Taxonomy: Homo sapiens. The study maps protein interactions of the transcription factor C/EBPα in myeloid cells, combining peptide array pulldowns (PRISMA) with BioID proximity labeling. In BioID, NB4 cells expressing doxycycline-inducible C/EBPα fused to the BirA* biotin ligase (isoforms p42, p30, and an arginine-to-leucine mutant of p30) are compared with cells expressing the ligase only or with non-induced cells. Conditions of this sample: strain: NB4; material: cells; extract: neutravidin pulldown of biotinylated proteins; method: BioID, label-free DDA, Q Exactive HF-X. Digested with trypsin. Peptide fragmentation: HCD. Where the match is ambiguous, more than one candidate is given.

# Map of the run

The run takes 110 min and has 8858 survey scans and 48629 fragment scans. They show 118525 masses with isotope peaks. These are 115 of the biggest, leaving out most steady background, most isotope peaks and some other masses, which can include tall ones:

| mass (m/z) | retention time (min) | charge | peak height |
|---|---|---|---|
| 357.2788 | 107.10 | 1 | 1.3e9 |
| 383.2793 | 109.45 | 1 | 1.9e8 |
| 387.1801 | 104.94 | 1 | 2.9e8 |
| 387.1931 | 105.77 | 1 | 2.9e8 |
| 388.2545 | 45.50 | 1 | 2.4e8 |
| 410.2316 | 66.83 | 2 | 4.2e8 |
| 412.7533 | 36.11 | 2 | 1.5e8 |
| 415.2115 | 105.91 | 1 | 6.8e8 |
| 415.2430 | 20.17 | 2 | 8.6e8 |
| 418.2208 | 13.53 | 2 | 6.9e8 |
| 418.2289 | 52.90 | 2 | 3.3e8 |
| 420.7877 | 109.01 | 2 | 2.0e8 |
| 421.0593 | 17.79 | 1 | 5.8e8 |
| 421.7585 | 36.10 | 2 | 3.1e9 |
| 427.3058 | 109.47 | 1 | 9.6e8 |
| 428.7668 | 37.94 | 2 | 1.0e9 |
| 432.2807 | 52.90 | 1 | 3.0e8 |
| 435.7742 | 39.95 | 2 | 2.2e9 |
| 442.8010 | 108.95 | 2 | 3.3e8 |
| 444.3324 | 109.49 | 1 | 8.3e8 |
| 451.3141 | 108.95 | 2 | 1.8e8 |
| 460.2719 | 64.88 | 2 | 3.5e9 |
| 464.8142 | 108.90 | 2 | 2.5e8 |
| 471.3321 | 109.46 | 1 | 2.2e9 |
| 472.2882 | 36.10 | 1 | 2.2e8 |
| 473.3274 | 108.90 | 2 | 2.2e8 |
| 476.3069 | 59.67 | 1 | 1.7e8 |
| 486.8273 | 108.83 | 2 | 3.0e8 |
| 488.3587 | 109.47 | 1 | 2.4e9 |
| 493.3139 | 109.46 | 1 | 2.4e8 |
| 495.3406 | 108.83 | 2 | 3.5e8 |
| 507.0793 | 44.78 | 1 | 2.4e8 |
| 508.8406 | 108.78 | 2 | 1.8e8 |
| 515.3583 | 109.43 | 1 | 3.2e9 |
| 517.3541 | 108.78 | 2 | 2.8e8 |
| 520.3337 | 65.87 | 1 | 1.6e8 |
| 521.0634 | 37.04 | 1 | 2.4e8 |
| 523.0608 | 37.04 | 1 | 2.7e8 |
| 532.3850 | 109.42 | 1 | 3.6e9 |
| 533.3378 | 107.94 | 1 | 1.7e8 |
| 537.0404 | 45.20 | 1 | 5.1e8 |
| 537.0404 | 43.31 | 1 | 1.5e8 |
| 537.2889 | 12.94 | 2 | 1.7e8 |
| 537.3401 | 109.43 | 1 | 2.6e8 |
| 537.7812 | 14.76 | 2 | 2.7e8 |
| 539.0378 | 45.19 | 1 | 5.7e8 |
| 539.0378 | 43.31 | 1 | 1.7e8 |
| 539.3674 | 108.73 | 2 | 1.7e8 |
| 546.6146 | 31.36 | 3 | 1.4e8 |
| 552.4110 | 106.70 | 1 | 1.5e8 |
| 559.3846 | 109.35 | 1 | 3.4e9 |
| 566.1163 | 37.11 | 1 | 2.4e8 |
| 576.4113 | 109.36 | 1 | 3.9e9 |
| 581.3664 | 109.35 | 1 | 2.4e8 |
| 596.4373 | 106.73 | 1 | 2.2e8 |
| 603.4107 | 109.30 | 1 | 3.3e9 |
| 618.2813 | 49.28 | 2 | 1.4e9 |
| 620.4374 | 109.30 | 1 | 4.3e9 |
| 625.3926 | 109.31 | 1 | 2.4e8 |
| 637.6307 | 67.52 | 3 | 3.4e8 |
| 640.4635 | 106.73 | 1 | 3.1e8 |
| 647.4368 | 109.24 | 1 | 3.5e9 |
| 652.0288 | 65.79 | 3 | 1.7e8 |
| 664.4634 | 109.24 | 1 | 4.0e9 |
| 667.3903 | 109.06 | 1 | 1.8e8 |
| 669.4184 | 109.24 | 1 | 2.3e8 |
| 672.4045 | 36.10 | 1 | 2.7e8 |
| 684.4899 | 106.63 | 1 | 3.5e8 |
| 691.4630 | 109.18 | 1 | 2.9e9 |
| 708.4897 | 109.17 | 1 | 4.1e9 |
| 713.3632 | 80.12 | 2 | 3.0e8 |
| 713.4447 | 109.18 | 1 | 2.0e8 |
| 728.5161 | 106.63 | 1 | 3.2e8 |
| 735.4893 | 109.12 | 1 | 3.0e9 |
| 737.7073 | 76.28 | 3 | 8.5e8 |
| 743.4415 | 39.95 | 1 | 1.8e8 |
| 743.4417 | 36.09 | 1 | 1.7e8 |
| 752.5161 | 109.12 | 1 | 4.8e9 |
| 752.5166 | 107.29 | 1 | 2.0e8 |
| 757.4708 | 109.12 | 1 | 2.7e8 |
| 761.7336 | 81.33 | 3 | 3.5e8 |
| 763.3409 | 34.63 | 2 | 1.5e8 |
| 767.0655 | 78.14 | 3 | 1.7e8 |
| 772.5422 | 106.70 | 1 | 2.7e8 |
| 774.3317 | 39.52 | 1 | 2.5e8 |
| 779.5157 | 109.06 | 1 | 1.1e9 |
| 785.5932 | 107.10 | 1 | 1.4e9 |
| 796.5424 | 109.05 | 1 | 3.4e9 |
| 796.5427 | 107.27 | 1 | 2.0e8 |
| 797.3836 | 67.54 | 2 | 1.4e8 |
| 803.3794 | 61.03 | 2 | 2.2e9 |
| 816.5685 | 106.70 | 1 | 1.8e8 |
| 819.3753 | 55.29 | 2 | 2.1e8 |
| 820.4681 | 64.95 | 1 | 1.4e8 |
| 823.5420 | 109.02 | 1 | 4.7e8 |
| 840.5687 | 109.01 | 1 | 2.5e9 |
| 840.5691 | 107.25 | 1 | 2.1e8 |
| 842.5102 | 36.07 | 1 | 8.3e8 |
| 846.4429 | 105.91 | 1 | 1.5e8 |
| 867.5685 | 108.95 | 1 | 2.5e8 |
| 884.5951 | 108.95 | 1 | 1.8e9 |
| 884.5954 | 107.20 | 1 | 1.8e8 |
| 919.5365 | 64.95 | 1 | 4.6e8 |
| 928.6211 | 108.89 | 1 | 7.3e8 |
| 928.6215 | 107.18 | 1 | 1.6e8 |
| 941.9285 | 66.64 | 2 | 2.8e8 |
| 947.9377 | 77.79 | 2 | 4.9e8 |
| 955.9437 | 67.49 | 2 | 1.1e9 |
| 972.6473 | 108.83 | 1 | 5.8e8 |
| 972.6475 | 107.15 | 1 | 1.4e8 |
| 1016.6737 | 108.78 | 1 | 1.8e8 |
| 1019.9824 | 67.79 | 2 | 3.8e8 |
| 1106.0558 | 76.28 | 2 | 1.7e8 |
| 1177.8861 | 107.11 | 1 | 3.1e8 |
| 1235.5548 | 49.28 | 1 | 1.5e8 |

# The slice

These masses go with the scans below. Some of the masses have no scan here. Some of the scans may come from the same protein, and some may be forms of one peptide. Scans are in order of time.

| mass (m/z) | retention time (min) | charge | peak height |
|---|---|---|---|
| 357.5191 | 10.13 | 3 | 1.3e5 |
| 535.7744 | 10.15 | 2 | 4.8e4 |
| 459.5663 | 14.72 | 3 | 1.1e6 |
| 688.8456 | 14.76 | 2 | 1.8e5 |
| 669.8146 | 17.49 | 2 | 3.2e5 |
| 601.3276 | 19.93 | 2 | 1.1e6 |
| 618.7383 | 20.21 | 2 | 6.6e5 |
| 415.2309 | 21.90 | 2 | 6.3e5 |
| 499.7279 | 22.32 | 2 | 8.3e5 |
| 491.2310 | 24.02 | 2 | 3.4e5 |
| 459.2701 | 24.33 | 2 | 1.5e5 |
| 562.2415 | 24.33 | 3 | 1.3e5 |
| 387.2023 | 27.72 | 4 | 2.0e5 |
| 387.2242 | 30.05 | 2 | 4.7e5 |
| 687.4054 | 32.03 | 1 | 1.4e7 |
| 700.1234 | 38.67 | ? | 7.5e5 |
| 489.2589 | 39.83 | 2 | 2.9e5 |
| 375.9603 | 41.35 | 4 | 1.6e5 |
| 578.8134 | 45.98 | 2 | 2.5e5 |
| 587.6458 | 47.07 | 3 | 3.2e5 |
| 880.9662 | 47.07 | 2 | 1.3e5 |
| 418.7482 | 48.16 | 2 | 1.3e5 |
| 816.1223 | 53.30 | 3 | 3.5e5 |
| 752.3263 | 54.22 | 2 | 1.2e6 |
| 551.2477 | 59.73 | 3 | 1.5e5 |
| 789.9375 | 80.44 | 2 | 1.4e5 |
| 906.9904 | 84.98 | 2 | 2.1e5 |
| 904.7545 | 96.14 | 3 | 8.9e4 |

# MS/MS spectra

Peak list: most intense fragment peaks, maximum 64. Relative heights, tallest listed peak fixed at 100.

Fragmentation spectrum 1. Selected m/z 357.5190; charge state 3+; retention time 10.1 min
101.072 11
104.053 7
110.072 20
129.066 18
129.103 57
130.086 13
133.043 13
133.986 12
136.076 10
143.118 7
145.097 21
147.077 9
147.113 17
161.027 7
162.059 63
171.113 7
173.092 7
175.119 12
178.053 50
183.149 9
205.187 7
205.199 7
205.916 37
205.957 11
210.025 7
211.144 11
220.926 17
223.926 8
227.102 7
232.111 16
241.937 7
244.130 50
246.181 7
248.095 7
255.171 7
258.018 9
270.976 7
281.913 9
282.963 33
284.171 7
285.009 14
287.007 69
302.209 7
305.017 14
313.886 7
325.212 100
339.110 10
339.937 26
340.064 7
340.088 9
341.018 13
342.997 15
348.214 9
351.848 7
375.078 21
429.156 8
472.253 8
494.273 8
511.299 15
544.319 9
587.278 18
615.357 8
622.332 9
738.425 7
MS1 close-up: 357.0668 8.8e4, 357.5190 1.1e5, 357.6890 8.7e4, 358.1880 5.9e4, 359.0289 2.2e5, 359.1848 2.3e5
Best match: QC(cam)SALQHVK [0.85]; TAC(cam)VQGGLHK [0.10]
Another sequence also explains some of the peaks.
From: MORC family CW-type zinc finger protein 3 (MORC3, Q14149)
Peaks accounted for under the best match: a1 101.072 | imm H 110.072 | y1-18 129.103 | y1-17 130.086 | imm C(cam) 133.043 | y1 147.113 | y2 246.181 | y6^2+ 348.214 | p-17^3+ 351.848 | b4-18 429.156 | y4-17 494.273 | y4 511.299

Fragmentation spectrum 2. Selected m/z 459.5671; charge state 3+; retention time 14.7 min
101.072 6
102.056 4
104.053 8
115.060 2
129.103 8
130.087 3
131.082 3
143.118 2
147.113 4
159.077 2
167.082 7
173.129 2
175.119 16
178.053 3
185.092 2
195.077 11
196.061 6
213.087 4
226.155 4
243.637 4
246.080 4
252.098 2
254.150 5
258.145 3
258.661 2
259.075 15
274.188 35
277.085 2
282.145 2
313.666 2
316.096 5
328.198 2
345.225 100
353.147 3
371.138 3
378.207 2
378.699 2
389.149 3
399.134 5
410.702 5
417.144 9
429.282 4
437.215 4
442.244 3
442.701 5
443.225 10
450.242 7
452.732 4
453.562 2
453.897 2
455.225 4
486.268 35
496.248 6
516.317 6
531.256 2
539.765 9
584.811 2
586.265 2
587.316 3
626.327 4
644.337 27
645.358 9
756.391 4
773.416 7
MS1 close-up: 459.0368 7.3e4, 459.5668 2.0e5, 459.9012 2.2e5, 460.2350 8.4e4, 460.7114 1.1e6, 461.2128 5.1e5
Best match: QGISSMQESGPKK [0.99]
From: Transcription initiation factor IIE subunit beta (GTF2E2, P29084)
Peaks accounted for: a1 101.072 | imm E 102.056 | imm M 104.053 | y1-18 129.103 | y1-17 130.087 | y1 147.113 | y5^2+ 258.661 | b3-17 282.145 | y7-18^2+ 378.207 | y7-17^2+ 378.699 | y4 429.282 | y8^2+ 452.732 | p-18^3+ 453.562 | p-18^3+ iso1 453.897 | b5-18 455.225 | y9^2+ 496.248 | y5 516.317 | y10-17^2+ 531.256 | y10^2+ 539.765 | b6-18 586.265 | y6 645.358 | y7-17 756.391 | y7 773.416

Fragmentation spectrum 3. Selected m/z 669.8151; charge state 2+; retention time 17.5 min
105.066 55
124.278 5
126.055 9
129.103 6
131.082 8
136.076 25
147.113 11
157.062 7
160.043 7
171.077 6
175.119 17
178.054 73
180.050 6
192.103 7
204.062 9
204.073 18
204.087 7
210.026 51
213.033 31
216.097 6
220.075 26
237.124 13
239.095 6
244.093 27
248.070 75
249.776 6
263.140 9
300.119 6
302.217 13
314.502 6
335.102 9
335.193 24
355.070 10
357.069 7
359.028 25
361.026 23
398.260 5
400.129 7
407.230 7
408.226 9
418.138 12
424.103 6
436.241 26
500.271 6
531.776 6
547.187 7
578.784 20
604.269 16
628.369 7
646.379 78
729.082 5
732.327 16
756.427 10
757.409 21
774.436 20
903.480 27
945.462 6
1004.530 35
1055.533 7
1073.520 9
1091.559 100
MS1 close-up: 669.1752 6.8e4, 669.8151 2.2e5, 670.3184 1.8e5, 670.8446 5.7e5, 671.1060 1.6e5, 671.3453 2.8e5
Best match: SC(cam)STEQPLTSTK [0.99]
From: Glutamine and serine-rich protein 1 (QSER1, Q2KHR3)
Peaks accounted for: y1-18 129.103 | y1 147.113 | a2 220.075 | b2 248.070 | b3 335.102 | y3 335.193 | b4-18 418.138 | y4 436.241 | int. PLTST 500.271 | b5-18 547.187 | y6-18 628.369 | y6 646.379 | y7-18 756.427 | y7-17 757.409 | y7 774.436 | y8 903.480 | y9 1004.530 | y10 1091.559

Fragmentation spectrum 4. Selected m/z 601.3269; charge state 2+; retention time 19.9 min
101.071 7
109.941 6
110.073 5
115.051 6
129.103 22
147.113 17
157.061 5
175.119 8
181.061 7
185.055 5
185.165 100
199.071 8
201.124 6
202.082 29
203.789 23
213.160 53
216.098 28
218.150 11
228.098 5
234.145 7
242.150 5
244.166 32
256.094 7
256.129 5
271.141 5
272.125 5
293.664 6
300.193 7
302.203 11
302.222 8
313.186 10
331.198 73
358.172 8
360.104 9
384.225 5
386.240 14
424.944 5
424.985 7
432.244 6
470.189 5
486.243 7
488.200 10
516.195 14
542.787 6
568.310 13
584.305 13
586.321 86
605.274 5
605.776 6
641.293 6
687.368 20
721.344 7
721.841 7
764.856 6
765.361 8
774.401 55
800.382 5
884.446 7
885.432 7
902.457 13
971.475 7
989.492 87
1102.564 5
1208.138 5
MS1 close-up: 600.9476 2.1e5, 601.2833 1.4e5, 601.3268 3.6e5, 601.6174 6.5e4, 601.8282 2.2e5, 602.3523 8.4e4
Best match: VLSQSTPGTPSK [0.99]
From: Protein lin-54 homolog (LIN54, Q6MZP7)
Peaks accounted for: imm Q 101.071 | y1-18 129.103 | y1 147.113 | a2 185.165 | int. LS 201.124 | b2 213.160 | int. SQ 216.098 | y2 234.145 | int. TPG 256.129 | y6^2+ 293.664 | b3 300.193 | y3-18 313.186 | y3 331.198 | y4 432.244 | y10-18^2+ 486.243 | y11-18^2+ 542.787 | y6-18 568.310 | y6 586.321 | y7 687.368 | y8 774.401 | y9-18 884.446 | y9-17 885.432 | y9 902.457 | y10-18 971.475 | y10 989.492

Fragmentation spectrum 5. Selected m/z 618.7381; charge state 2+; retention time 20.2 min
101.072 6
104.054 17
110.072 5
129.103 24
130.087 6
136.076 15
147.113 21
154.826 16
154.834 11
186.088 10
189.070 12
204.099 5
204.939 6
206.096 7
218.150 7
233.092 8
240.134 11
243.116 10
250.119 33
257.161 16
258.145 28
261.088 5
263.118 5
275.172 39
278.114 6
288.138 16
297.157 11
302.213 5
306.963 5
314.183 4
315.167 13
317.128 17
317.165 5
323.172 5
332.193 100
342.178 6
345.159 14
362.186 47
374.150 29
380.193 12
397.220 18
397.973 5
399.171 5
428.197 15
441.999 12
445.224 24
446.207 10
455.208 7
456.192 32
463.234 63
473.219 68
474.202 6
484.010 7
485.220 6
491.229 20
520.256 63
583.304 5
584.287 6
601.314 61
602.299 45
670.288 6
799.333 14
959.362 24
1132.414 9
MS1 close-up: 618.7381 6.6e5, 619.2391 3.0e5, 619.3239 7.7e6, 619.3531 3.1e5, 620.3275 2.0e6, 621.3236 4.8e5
Best match: NYC(cam)EC(cam)YEAK [0.90]
From: Protein lin-54 homolog (LIN54, Q6MZP7)
Peaks accounted for: y1-18 129.103 | y1-17 130.087 | imm Y 136.076 | y1 147.113 | y2 218.150 | a2 250.119 | b2-17 261.088 | b2 278.114 | y5 670.288 | y6 799.333 | y7 959.362

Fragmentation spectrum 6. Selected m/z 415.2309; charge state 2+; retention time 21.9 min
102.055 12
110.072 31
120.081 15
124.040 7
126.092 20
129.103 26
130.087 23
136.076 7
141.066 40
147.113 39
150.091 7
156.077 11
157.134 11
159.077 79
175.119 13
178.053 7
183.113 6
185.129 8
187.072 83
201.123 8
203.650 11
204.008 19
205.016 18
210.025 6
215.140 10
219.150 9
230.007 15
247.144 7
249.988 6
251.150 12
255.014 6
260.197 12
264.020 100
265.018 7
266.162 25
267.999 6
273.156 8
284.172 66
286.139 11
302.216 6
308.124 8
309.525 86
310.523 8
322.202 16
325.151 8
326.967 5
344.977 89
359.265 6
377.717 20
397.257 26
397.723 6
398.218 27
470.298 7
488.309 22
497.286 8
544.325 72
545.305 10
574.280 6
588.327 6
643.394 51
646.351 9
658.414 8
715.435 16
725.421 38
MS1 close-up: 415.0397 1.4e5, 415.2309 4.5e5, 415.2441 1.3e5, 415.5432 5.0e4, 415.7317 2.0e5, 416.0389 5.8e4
Best match: TPSFHIK [0.98]
From: Oligophrenin-1 (OPHN1, O60890)
Peaks accounted for: imm H 110.072 | imm F 120.081 | y1-18 129.103 | y1-17 130.087 | y1 147.113 | y2 260.197 | b3 286.139 | y3 397.257 | y4 544.325

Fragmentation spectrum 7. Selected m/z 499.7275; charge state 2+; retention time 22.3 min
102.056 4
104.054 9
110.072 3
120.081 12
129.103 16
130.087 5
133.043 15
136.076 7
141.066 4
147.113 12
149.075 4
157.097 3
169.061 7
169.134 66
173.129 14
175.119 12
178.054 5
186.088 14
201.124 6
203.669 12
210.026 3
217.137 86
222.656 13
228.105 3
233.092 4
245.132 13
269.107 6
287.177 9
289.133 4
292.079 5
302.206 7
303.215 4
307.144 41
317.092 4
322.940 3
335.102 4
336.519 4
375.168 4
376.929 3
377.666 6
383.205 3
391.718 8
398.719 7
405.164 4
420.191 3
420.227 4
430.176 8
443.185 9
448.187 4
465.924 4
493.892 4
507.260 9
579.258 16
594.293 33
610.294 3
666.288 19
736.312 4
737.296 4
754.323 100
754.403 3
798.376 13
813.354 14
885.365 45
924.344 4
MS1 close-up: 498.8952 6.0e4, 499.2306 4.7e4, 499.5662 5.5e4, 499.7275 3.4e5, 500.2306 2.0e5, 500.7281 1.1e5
Best match: IMC(cam)SSIC(cam)K [0.99]
From: Protein lin-54 homolog (LIN54, Q6MZP7) (or a close relative)
Peaks accounted for: imm M 104.054 | y1-18 129.103 | y1-17 130.087 | imm C(cam) 133.043 | y1 147.113 | int. SI-28 173.129 | int. SI 201.124 | a2 217.137 | b2 245.132 | y5-17^2+ 289.133 | int. MC(cam) 292.079 | y2 307.144 | int. C(cam)SS-18 317.092 | int. C(cam)SS 335.102 | y6^2+ 377.666 | b3 405.164 | y3 420.227 | y7^2+ 443.185 | int. C(cam)SSI 448.187 | y4 507.260 | y5 594.293 | y6-18 736.312 | y6-17 737.296 | y6 754.323 | y7 885.365

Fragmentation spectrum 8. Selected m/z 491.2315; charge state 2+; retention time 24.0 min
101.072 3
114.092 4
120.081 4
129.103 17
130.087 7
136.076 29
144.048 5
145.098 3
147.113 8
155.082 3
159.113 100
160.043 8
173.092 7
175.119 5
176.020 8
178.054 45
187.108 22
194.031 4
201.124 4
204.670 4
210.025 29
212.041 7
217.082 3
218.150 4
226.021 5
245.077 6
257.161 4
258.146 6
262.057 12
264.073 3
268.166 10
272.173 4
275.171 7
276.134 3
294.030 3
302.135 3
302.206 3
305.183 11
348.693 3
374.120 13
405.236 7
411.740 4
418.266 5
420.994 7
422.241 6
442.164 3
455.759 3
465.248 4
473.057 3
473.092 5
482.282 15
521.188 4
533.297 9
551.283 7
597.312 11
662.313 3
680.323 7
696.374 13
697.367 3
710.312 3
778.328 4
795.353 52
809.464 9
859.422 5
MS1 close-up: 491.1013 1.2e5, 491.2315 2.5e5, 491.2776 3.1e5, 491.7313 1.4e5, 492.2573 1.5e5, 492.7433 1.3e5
Best match: SVDEEFQK [0.99]
From: Transcription initiation factor IIE subunit beta (GTF2E2, P29084)
Peaks accounted for: imm Q 101.072 | imm F 120.081 | y1-18 129.103 | y1-17 130.087 | y1 147.113 | a2 159.113 | b2 187.108 | y2-18 257.161 | y2-17 258.146 | y2 275.171 | b3 302.135 | int. DEE 374.120 | y3 422.241 | int. DEEF 521.188 | y4 551.283 | y5-18 662.313 | y5 680.323 | y6-17 778.328 | y6 795.353

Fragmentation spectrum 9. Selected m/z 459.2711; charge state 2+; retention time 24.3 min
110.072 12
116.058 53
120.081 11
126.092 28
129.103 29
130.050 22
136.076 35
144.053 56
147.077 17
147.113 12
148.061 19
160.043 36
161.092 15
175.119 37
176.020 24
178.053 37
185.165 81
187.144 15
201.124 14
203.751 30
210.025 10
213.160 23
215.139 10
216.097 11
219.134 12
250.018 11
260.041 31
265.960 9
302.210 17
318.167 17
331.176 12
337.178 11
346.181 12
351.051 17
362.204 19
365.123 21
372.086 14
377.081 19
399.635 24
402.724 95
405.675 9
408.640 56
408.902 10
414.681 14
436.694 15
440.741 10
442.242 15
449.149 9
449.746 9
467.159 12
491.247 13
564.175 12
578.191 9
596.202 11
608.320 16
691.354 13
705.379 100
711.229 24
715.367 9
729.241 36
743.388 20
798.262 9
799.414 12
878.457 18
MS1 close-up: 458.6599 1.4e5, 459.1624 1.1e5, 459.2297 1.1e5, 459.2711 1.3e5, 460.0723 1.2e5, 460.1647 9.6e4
Best match: VITIESQK [0.95]
From: Histone-lysine N-methyltransferase SETD1A (SETD1A, O15047)
Peaks accounted for: y1-18 129.103 | y1 147.113 | a2 185.165 | b2 213.160 | y3 362.204 | y4 491.247 | y6 705.379

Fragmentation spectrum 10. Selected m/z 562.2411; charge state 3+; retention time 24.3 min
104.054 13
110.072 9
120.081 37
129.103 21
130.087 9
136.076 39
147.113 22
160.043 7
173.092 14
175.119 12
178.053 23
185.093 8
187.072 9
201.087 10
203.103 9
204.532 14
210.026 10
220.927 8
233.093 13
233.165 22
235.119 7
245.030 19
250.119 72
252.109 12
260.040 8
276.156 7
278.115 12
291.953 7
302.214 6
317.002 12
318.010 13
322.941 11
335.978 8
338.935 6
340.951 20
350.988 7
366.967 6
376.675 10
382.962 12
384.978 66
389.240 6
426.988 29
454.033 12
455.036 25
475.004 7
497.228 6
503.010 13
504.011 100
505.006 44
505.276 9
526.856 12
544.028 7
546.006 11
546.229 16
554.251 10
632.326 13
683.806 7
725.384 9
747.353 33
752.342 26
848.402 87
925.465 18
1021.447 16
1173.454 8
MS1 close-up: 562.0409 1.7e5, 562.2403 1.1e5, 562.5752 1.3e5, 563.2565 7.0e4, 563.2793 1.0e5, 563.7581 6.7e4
Best match: FINHC(cam)C(cam)TPNC(cam)YAK [0.90]
From: Histone-lysine N-methyltransferase SETD1A (SETD1A, O15047)
Peaks accounted for: imm H 110.072 | imm F 120.081 | y1-18 129.103 | y1-17 130.087 | imm Y 136.076 | y1 147.113 | a2 233.165 | y6^2+ 376.675 | y6 752.342 | y9 1173.454

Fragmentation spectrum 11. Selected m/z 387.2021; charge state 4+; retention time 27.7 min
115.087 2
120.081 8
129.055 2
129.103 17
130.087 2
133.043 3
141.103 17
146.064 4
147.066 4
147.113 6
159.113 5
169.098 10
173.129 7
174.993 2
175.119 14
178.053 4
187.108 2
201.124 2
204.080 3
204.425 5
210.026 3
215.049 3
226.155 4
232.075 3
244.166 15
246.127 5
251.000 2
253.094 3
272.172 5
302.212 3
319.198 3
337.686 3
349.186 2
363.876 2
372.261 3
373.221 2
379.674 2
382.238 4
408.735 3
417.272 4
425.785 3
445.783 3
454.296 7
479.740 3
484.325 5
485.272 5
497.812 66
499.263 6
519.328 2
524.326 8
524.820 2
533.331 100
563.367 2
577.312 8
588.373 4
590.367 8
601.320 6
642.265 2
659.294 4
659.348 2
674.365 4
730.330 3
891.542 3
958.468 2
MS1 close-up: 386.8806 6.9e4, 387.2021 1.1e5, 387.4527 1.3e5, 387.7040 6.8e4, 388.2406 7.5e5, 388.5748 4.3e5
Best match: AC(cam)LDRNPEAFKPK [0.90]
From: Protein lin-54 homolog (LIN54, Q6MZP7)
Peaks accounted for: imm F 120.081 | y1-18 129.103 | y1-17 130.087 | imm C(cam) 133.043 | y1 147.113 | a2 204.080 | y2-18 226.155 | b2 232.075 | y2 244.166 | y3 372.261 | y7^2+ 408.735 | y4 519.328 | y5 590.367 | y10^2+ 601.320 | b6 730.330

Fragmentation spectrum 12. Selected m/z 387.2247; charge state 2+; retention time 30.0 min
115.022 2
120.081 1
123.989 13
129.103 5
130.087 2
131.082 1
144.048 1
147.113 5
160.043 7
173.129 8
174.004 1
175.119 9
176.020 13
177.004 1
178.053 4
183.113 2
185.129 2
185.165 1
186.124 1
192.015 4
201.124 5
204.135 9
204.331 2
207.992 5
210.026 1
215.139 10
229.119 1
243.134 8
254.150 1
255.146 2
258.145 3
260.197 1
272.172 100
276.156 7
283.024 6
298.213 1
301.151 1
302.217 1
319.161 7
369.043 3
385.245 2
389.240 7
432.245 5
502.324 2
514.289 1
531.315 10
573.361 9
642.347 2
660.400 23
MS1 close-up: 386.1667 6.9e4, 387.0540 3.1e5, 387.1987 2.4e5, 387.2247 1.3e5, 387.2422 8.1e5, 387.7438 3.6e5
Best match: IEVIDGK [0.98]
From: Transcription initiation factor IIE subunit beta (GTF2E2, P29084) (or a close relative)
Peaks accounted for: y1-18 129.103 | y1-17 130.087 | y1 147.113 | y2-18 186.124 | y2 204.135 | a2 215.139 | b2 243.134 | y3-18 301.151 | y3 319.161 | y4 432.245 | y5-17 514.289 | y5 531.315 | y6-18 642.347

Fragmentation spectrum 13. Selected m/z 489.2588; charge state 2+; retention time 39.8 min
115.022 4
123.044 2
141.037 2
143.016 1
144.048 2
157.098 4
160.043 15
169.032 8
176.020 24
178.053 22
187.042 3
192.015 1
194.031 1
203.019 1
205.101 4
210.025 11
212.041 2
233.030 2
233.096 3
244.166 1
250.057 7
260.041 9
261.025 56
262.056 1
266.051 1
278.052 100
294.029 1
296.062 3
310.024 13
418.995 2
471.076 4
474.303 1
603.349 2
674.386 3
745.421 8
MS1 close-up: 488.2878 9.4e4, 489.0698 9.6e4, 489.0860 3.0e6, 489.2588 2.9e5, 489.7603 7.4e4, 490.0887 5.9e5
Best match: TMAAEVLSR [0.90]
From: BOS complex subunit NCLN (NCLN, Q969V3)
Peaks accounted for: a2 205.101 | b2 233.096 | y4 474.303 | y5 603.349 | y6 674.386 | y7 745.421

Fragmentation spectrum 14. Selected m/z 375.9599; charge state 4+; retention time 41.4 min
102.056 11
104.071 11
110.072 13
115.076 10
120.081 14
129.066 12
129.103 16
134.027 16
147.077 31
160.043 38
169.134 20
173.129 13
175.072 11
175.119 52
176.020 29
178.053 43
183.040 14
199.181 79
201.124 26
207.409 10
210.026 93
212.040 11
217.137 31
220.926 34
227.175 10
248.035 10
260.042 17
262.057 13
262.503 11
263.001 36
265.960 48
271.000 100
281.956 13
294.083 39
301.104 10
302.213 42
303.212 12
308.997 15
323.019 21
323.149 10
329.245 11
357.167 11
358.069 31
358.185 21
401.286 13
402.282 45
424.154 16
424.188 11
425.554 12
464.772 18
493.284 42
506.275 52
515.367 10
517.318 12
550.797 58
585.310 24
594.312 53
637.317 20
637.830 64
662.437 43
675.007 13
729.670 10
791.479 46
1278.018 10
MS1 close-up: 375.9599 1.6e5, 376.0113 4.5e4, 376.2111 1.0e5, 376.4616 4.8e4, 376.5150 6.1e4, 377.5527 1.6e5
Best match: LISSDGHEFIVKR [0.99]
From: Elongin-C (ELOC, Q15369)
Peaks accounted for: imm E 102.056 | imm H 110.072 | imm F 120.081 | y1 175.119 | a2 199.181 | b2 227.175 | y2 303.212 | y3 402.282 | y11^3+ 425.554 | y7^2+ 464.772 | y8^2+ 493.284 | y4 515.367 | y9^2+ 550.797 | y10-18^2+ 585.310 | y10^2+ 594.312 | y11^2+ 637.830 | y5 662.437 | y6 791.479

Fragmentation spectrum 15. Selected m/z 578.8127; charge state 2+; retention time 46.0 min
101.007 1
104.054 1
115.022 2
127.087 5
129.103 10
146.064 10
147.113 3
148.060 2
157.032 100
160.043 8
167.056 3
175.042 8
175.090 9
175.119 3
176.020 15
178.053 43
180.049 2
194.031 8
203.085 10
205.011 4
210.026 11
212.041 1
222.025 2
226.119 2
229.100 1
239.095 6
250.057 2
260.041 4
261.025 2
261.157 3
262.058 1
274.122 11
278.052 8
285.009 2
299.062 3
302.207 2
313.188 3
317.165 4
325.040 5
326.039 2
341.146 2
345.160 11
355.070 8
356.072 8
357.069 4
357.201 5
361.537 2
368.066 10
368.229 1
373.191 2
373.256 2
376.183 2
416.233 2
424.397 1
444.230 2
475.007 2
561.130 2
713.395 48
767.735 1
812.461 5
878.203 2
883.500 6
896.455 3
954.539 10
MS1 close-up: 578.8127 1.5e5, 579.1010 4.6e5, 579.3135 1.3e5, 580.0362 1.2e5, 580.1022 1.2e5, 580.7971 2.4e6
Best match: AMAAVPQDVVR [0.99]
From: BOS complex subunit NCLN (NCLN, Q969V3)
Peaks accounted for: imm M 104.054 | a2 175.090 | y1 175.119 | b2 203.085 | b3 274.122 | a4 317.165 | int. PQD 341.146 | b4 345.160 | y6^2+ 357.201 | int. MAAV 373.191 | y3 373.256 | a5 416.233 | b5 444.230 | y6 713.395 | y7 812.461 | y8 883.500 | y9 954.539

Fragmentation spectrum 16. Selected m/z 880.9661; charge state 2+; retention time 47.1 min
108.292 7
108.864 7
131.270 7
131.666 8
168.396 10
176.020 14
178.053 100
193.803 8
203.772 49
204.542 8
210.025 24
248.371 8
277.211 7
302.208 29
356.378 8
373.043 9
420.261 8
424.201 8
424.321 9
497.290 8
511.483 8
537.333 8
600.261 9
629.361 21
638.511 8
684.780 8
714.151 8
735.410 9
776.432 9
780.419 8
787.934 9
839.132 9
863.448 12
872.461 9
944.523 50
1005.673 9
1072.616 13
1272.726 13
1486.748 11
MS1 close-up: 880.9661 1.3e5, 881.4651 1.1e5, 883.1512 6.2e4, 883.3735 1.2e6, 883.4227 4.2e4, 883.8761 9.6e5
Best match: ADSNTTVKPAFPSGLQK [0.90]
From: Protein lin-54 homolog (LIN54, Q6MZP7)
Peaks accounted for: y6 629.361 | y14-18^2+ 735.410 | y7 776.432 | y15^2+ 787.934 | p-17^2+ 872.461 | y9 944.523 | y10 1072.616 | y12 1272.726 | b15 1486.748

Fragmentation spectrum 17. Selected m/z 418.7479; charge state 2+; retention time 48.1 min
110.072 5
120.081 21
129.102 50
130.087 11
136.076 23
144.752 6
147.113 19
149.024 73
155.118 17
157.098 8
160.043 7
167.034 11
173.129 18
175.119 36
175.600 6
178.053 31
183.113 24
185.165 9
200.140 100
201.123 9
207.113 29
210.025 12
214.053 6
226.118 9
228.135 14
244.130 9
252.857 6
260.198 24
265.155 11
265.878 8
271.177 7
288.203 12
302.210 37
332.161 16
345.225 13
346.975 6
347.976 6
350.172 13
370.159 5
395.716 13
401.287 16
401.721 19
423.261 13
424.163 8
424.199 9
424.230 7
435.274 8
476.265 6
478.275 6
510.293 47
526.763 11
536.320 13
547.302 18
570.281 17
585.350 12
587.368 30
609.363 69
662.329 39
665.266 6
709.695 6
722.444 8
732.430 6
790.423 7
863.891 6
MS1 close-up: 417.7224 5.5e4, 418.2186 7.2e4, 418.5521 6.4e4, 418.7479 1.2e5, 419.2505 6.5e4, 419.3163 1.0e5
Best match: NLVSYLK [0.99]
From: RNA-binding protein 15 (RBM15, Q96T37) (or a close relative)
Peaks accounted for: y1-18 129.102 | y1-17 130.087 | imm Y 136.076 | y1 147.113 | a2 200.140 | b2 228.135 | y2 260.198 | int. VSY-18 332.161 | int. VSY 350.172 | y3 423.261 | y4 510.293 | y5 609.363 | y6 722.444

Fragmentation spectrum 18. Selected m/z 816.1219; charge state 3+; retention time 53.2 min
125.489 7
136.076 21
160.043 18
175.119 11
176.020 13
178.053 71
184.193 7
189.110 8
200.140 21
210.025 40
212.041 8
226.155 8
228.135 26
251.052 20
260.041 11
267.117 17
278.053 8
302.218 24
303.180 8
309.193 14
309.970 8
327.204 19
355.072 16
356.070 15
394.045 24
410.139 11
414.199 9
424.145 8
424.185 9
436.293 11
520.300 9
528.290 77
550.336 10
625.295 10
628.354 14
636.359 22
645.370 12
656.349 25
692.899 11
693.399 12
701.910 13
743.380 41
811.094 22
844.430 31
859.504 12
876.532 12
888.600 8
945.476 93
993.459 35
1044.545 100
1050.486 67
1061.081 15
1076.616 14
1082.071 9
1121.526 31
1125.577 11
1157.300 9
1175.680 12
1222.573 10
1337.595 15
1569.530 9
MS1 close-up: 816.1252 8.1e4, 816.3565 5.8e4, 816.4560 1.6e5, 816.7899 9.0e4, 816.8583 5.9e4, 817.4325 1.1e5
Best match: QVVPKPINPTSQIVTTSQPQQR [0.99]
From: Protein lin-54 homolog (LIN54, Q6MZP7)
Peaks accounted for: y1 175.119 | a2 200.140 | int. PK 226.155 | b2 228.135 | y2 303.180 | b3-18 309.193 | b3 327.204 | int. PTSQ 414.199 | int. PKPI 436.293 | y4 528.290 | int. PKPIN 550.336 | b12-18^2+ 636.359 | b12^2+ 645.370 | y5 656.349 | b13-18^2+ 692.899 | b13-17^2+ 693.399 | b13^2+ 701.910 | y6 743.380 | y7 844.430 | b8-17 859.504 | b8 876.532 | y8 945.476 | y9 1044.545

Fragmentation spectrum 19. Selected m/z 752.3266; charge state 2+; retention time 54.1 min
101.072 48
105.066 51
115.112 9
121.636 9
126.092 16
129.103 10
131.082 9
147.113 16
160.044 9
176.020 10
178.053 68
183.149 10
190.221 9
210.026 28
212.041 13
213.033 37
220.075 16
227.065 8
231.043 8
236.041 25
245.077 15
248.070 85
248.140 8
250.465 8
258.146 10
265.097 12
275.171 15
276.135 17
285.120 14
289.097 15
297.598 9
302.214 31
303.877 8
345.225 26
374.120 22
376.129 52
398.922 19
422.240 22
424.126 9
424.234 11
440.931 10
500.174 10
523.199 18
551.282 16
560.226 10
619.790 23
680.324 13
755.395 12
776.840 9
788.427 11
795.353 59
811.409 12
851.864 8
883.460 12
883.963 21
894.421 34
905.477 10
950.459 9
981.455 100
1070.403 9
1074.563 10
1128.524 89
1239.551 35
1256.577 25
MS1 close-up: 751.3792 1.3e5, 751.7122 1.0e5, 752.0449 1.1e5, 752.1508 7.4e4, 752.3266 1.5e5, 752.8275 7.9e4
Relative to scan 8, the neutral mass is about 522.19 Da heavier. Recurring here: scan 8's y1, y2, y3, y4, y5 and y6.
Best match: SC(cam)QFSVDEEFQK [0.99]
From: Transcription initiation factor IIE subunit beta (GTF2E2, P29084)
Peaks accounted for: imm Q 101.072 | y1-18 129.103 | y1 147.113 | a2 220.075 | int. DE-18 227.065 | int. DE 245.077 | b2 248.070 | int. QF-28 248.140 | y2-17 258.146 | y2 275.171 | int. QF 276.135 | int. C(cam)Q 289.097 | int. DEE 374.120 | b3 376.129 | y3 422.240 | b4 523.199 | y4 551.282 | y10-18^2+ 619.790 | y5 680.324 | y6 795.353 | y7 894.421 | y8 981.455 | y9 1128.524 | y10-17 1239.551 | y10 1256.577

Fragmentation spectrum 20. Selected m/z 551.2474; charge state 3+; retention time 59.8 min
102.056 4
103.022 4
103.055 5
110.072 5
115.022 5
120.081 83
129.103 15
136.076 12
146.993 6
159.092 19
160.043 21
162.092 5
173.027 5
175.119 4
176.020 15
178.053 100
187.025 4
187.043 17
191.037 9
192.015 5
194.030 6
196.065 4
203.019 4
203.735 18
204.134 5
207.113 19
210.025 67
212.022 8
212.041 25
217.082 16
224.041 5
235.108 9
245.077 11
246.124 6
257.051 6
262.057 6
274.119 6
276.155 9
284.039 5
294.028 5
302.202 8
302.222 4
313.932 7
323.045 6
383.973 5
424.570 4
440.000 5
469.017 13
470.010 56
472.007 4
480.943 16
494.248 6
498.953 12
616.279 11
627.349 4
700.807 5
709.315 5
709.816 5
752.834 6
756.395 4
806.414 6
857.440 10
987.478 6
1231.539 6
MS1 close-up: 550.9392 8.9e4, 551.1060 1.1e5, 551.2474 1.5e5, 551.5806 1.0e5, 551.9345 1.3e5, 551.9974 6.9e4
Best match: FSWDEYEQYKKE [0.90]
From: Interleukin-1 receptor-associated kinase 3 (IRAK3, Q9Y616)
Peaks accounted for: imm E 102.056 | imm F 120.081 | imm Y 136.076 | imm W 159.092 | a2 207.113 | b2 235.108 | y2 276.155 | y7^2+ 494.248 | y9^2+ 616.279 | y10-17^2+ 700.807 | y10^2+ 709.315 | y10^2+ iso1 709.816 | b11^2+ 752.834 | y6-18 806.414 | y7 987.478 | y9 1231.539

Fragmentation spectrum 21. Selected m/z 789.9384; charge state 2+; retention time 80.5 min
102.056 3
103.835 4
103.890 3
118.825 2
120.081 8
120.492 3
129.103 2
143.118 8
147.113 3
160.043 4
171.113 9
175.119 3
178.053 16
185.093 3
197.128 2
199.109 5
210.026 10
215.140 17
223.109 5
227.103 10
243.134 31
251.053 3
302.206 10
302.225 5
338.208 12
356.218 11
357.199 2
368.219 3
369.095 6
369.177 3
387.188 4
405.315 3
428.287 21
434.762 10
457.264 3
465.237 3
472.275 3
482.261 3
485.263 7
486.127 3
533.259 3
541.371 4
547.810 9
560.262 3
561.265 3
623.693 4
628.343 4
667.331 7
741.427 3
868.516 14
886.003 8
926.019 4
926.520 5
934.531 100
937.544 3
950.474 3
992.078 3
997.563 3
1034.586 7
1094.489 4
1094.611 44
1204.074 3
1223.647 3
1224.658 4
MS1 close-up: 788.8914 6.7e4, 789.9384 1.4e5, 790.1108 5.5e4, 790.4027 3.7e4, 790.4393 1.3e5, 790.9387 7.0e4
Best match: EILEPEPTEIPALK [0.99]
From: General transcription factor IIE subunit 1 (GTF2E1, P29083)
Peaks accounted for: a1 102.056 | y1-18 129.103 | y1 147.113 | a2 215.140 | b2 243.134 | b3-18 338.208 | b3 356.218 | y4 428.287 | y8^2+ 434.762 | a4 457.264 | b4 485.263 | y5 541.371 | y10^2+ 547.810 | int. PEPTEI 667.331 | y8 868.516 | y9 997.563 | y10 1094.611 | y11 1223.647 | y11 iso1 1224.658

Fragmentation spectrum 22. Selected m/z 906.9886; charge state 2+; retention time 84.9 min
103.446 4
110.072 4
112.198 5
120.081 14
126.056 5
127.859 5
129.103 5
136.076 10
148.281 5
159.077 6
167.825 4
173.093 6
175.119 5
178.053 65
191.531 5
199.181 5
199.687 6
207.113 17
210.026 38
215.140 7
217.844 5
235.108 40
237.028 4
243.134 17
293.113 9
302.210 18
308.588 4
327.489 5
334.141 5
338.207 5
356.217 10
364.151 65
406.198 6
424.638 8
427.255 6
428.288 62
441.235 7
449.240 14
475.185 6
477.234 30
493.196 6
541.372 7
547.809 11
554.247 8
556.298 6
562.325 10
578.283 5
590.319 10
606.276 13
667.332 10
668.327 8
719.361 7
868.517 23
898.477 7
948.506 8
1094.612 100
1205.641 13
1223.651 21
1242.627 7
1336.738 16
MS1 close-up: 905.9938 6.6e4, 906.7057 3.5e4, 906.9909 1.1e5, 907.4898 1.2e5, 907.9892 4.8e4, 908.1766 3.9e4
Against scan 21, the neutral mass is about 234.10 Da heavier. The peaks in common include scan 21's y4, y5, y8, y10, y10^2+ and y11. Moved by the same mass: that scan's b2 to 477.234 (b4 here), b3 to 590.319 (b5 here), b4 to 719.361 (b6 here).
Best match: AYEILEPEPTEIPALK [0.99]
From: General transcription factor IIE subunit 1 (GTF2E1, P29083)
Peaks accounted for: y1-18 129.103 | imm Y 136.076 | a2 207.113 | int. EI-28 215.140 | b2 235.108 | int. EI 243.134 | int. YE 293.113 | int. EIL-18 338.207 | int. EIL 356.217 | b3 364.151 | int. YEI 406.198 | y4 428.288 | int. PTEI 441.235 | a4 449.240 | b4 477.234 | y5 541.372 | y10^2+ 547.809 | int. PEPTE 554.247 | a5 562.325 | b5 590.319 | int. PEPTEI 667.332 | b6 719.361 | y8 868.517 | p-17^2+ 898.477 | y10 1094.612 | y11-18 1205.641 | y11 1223.651 | y12 1336.738

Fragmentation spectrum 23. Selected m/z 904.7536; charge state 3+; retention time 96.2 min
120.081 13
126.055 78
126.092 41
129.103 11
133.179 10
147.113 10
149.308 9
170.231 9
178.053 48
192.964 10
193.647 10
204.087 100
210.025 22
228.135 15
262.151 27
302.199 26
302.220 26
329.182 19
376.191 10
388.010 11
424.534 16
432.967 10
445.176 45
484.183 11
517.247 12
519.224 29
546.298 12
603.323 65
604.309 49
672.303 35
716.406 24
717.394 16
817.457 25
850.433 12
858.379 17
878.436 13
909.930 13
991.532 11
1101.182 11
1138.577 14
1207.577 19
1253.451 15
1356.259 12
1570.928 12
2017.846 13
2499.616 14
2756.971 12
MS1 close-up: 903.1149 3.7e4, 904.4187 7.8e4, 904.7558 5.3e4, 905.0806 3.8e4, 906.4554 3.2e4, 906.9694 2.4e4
Best match: not identified

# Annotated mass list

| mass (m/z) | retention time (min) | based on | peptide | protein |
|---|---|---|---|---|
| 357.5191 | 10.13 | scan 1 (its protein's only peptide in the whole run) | QC(cam)SALQHVK | MORC3 (rests on one peptide) |
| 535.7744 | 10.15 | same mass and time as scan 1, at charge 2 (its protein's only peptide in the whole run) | QC(cam)SALQHVK | MORC3 (rests on one peptide) |
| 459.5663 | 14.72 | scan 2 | QGISSMQESGPKK | GTF2E2 |
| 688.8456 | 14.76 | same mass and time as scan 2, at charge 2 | QGISSMQESGPKK | GTF2E2 |
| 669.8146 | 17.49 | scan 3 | SC(cam)STEQPLTSTK | QSER1 |
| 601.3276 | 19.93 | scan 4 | VLSQSTPGTPSK | LIN54 |
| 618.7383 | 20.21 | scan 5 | NYC(cam)EC(cam)YEAK | LIN54 |
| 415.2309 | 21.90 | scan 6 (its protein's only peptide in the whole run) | TPSFHIK | OPHN1 (rests on one peptide) |
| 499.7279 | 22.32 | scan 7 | IMC(cam)SSIC(cam)K | LIN54 (or a close relative) |
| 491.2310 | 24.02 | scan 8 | SVDEEFQK | GTF2E2 |
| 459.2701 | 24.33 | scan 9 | VITIESQK | SETD1A |
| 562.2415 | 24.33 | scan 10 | FINHC(cam)C(cam)TPNC(cam)YAK | SETD1A |
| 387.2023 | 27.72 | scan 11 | AC(cam)LDRNPEAFKPK | LIN54 |
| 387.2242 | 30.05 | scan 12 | IEVIDGK | GTF2E2 (or a close relative) |
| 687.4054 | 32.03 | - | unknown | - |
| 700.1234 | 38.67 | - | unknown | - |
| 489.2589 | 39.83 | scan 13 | TMAAEVLSR | NCLN |
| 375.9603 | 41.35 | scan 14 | LISSDGHEFIVKR | ELOC |
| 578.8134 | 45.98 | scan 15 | AMAAVPQDVVR | NCLN |
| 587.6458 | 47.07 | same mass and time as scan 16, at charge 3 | ADSNTTVKPAFPSGLQK | LIN54 |
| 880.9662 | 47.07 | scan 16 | ADSNTTVKPAFPSGLQK | LIN54 |
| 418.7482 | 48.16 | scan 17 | NLVSYLK | RBM15 (or a close relative) |
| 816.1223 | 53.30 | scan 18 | QVVPKPINPTSQIVTTSQPQQR | LIN54 |
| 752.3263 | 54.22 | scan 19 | SC(cam)QFSVDEEFQK | GTF2E2 |
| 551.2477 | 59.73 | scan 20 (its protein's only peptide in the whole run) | FSWDEYEQYKKE | IRAK3 (rests on one peptide) |
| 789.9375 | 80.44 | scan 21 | EILEPEPTEIPALK | GTF2E1 |
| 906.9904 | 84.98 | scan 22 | AYEILEPEPTEIPALK | GTF2E1 |
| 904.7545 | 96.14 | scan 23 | unknown | - |

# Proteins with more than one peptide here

- Scans 2, 8, 12 and 19: 4 peptides of Transcription initiation factor IIE subunit beta (GTF2E2, P29084). These scans cover residues 130-136, 207-218 and 240-252 of its 291 residues. 1 of the peptides could also come from a close relative.
- Scans 4, 5, 7, 11, 16 and 18: 6 peptides of Protein lin-54 homolog (LIN54, Q6MZP7). These scans cover residues 85-101, 272-283, 414-435, 570-582 and 609-625 of its 749 residues. 1 of the peptides could also come from a close relative.
- Scans 9 and 10: 2 peptides of Histone-lysine N-methyltransferase SETD1A (SETD1A, O15047). These scans cover residues 1644-1664 of its 1707 residues.
- Scans 13 and 15: 2 peptides of BOS complex subunit NCLN (NCLN, Q969V3). These scans cover residues 74-82 and 115-125 of its 563 residues.
- Scans 21 and 22: 2 peptides of General transcription factor IIE subunit 1 (GTF2E1, P29083). These scans cover residues 200-215 of its 439 residues.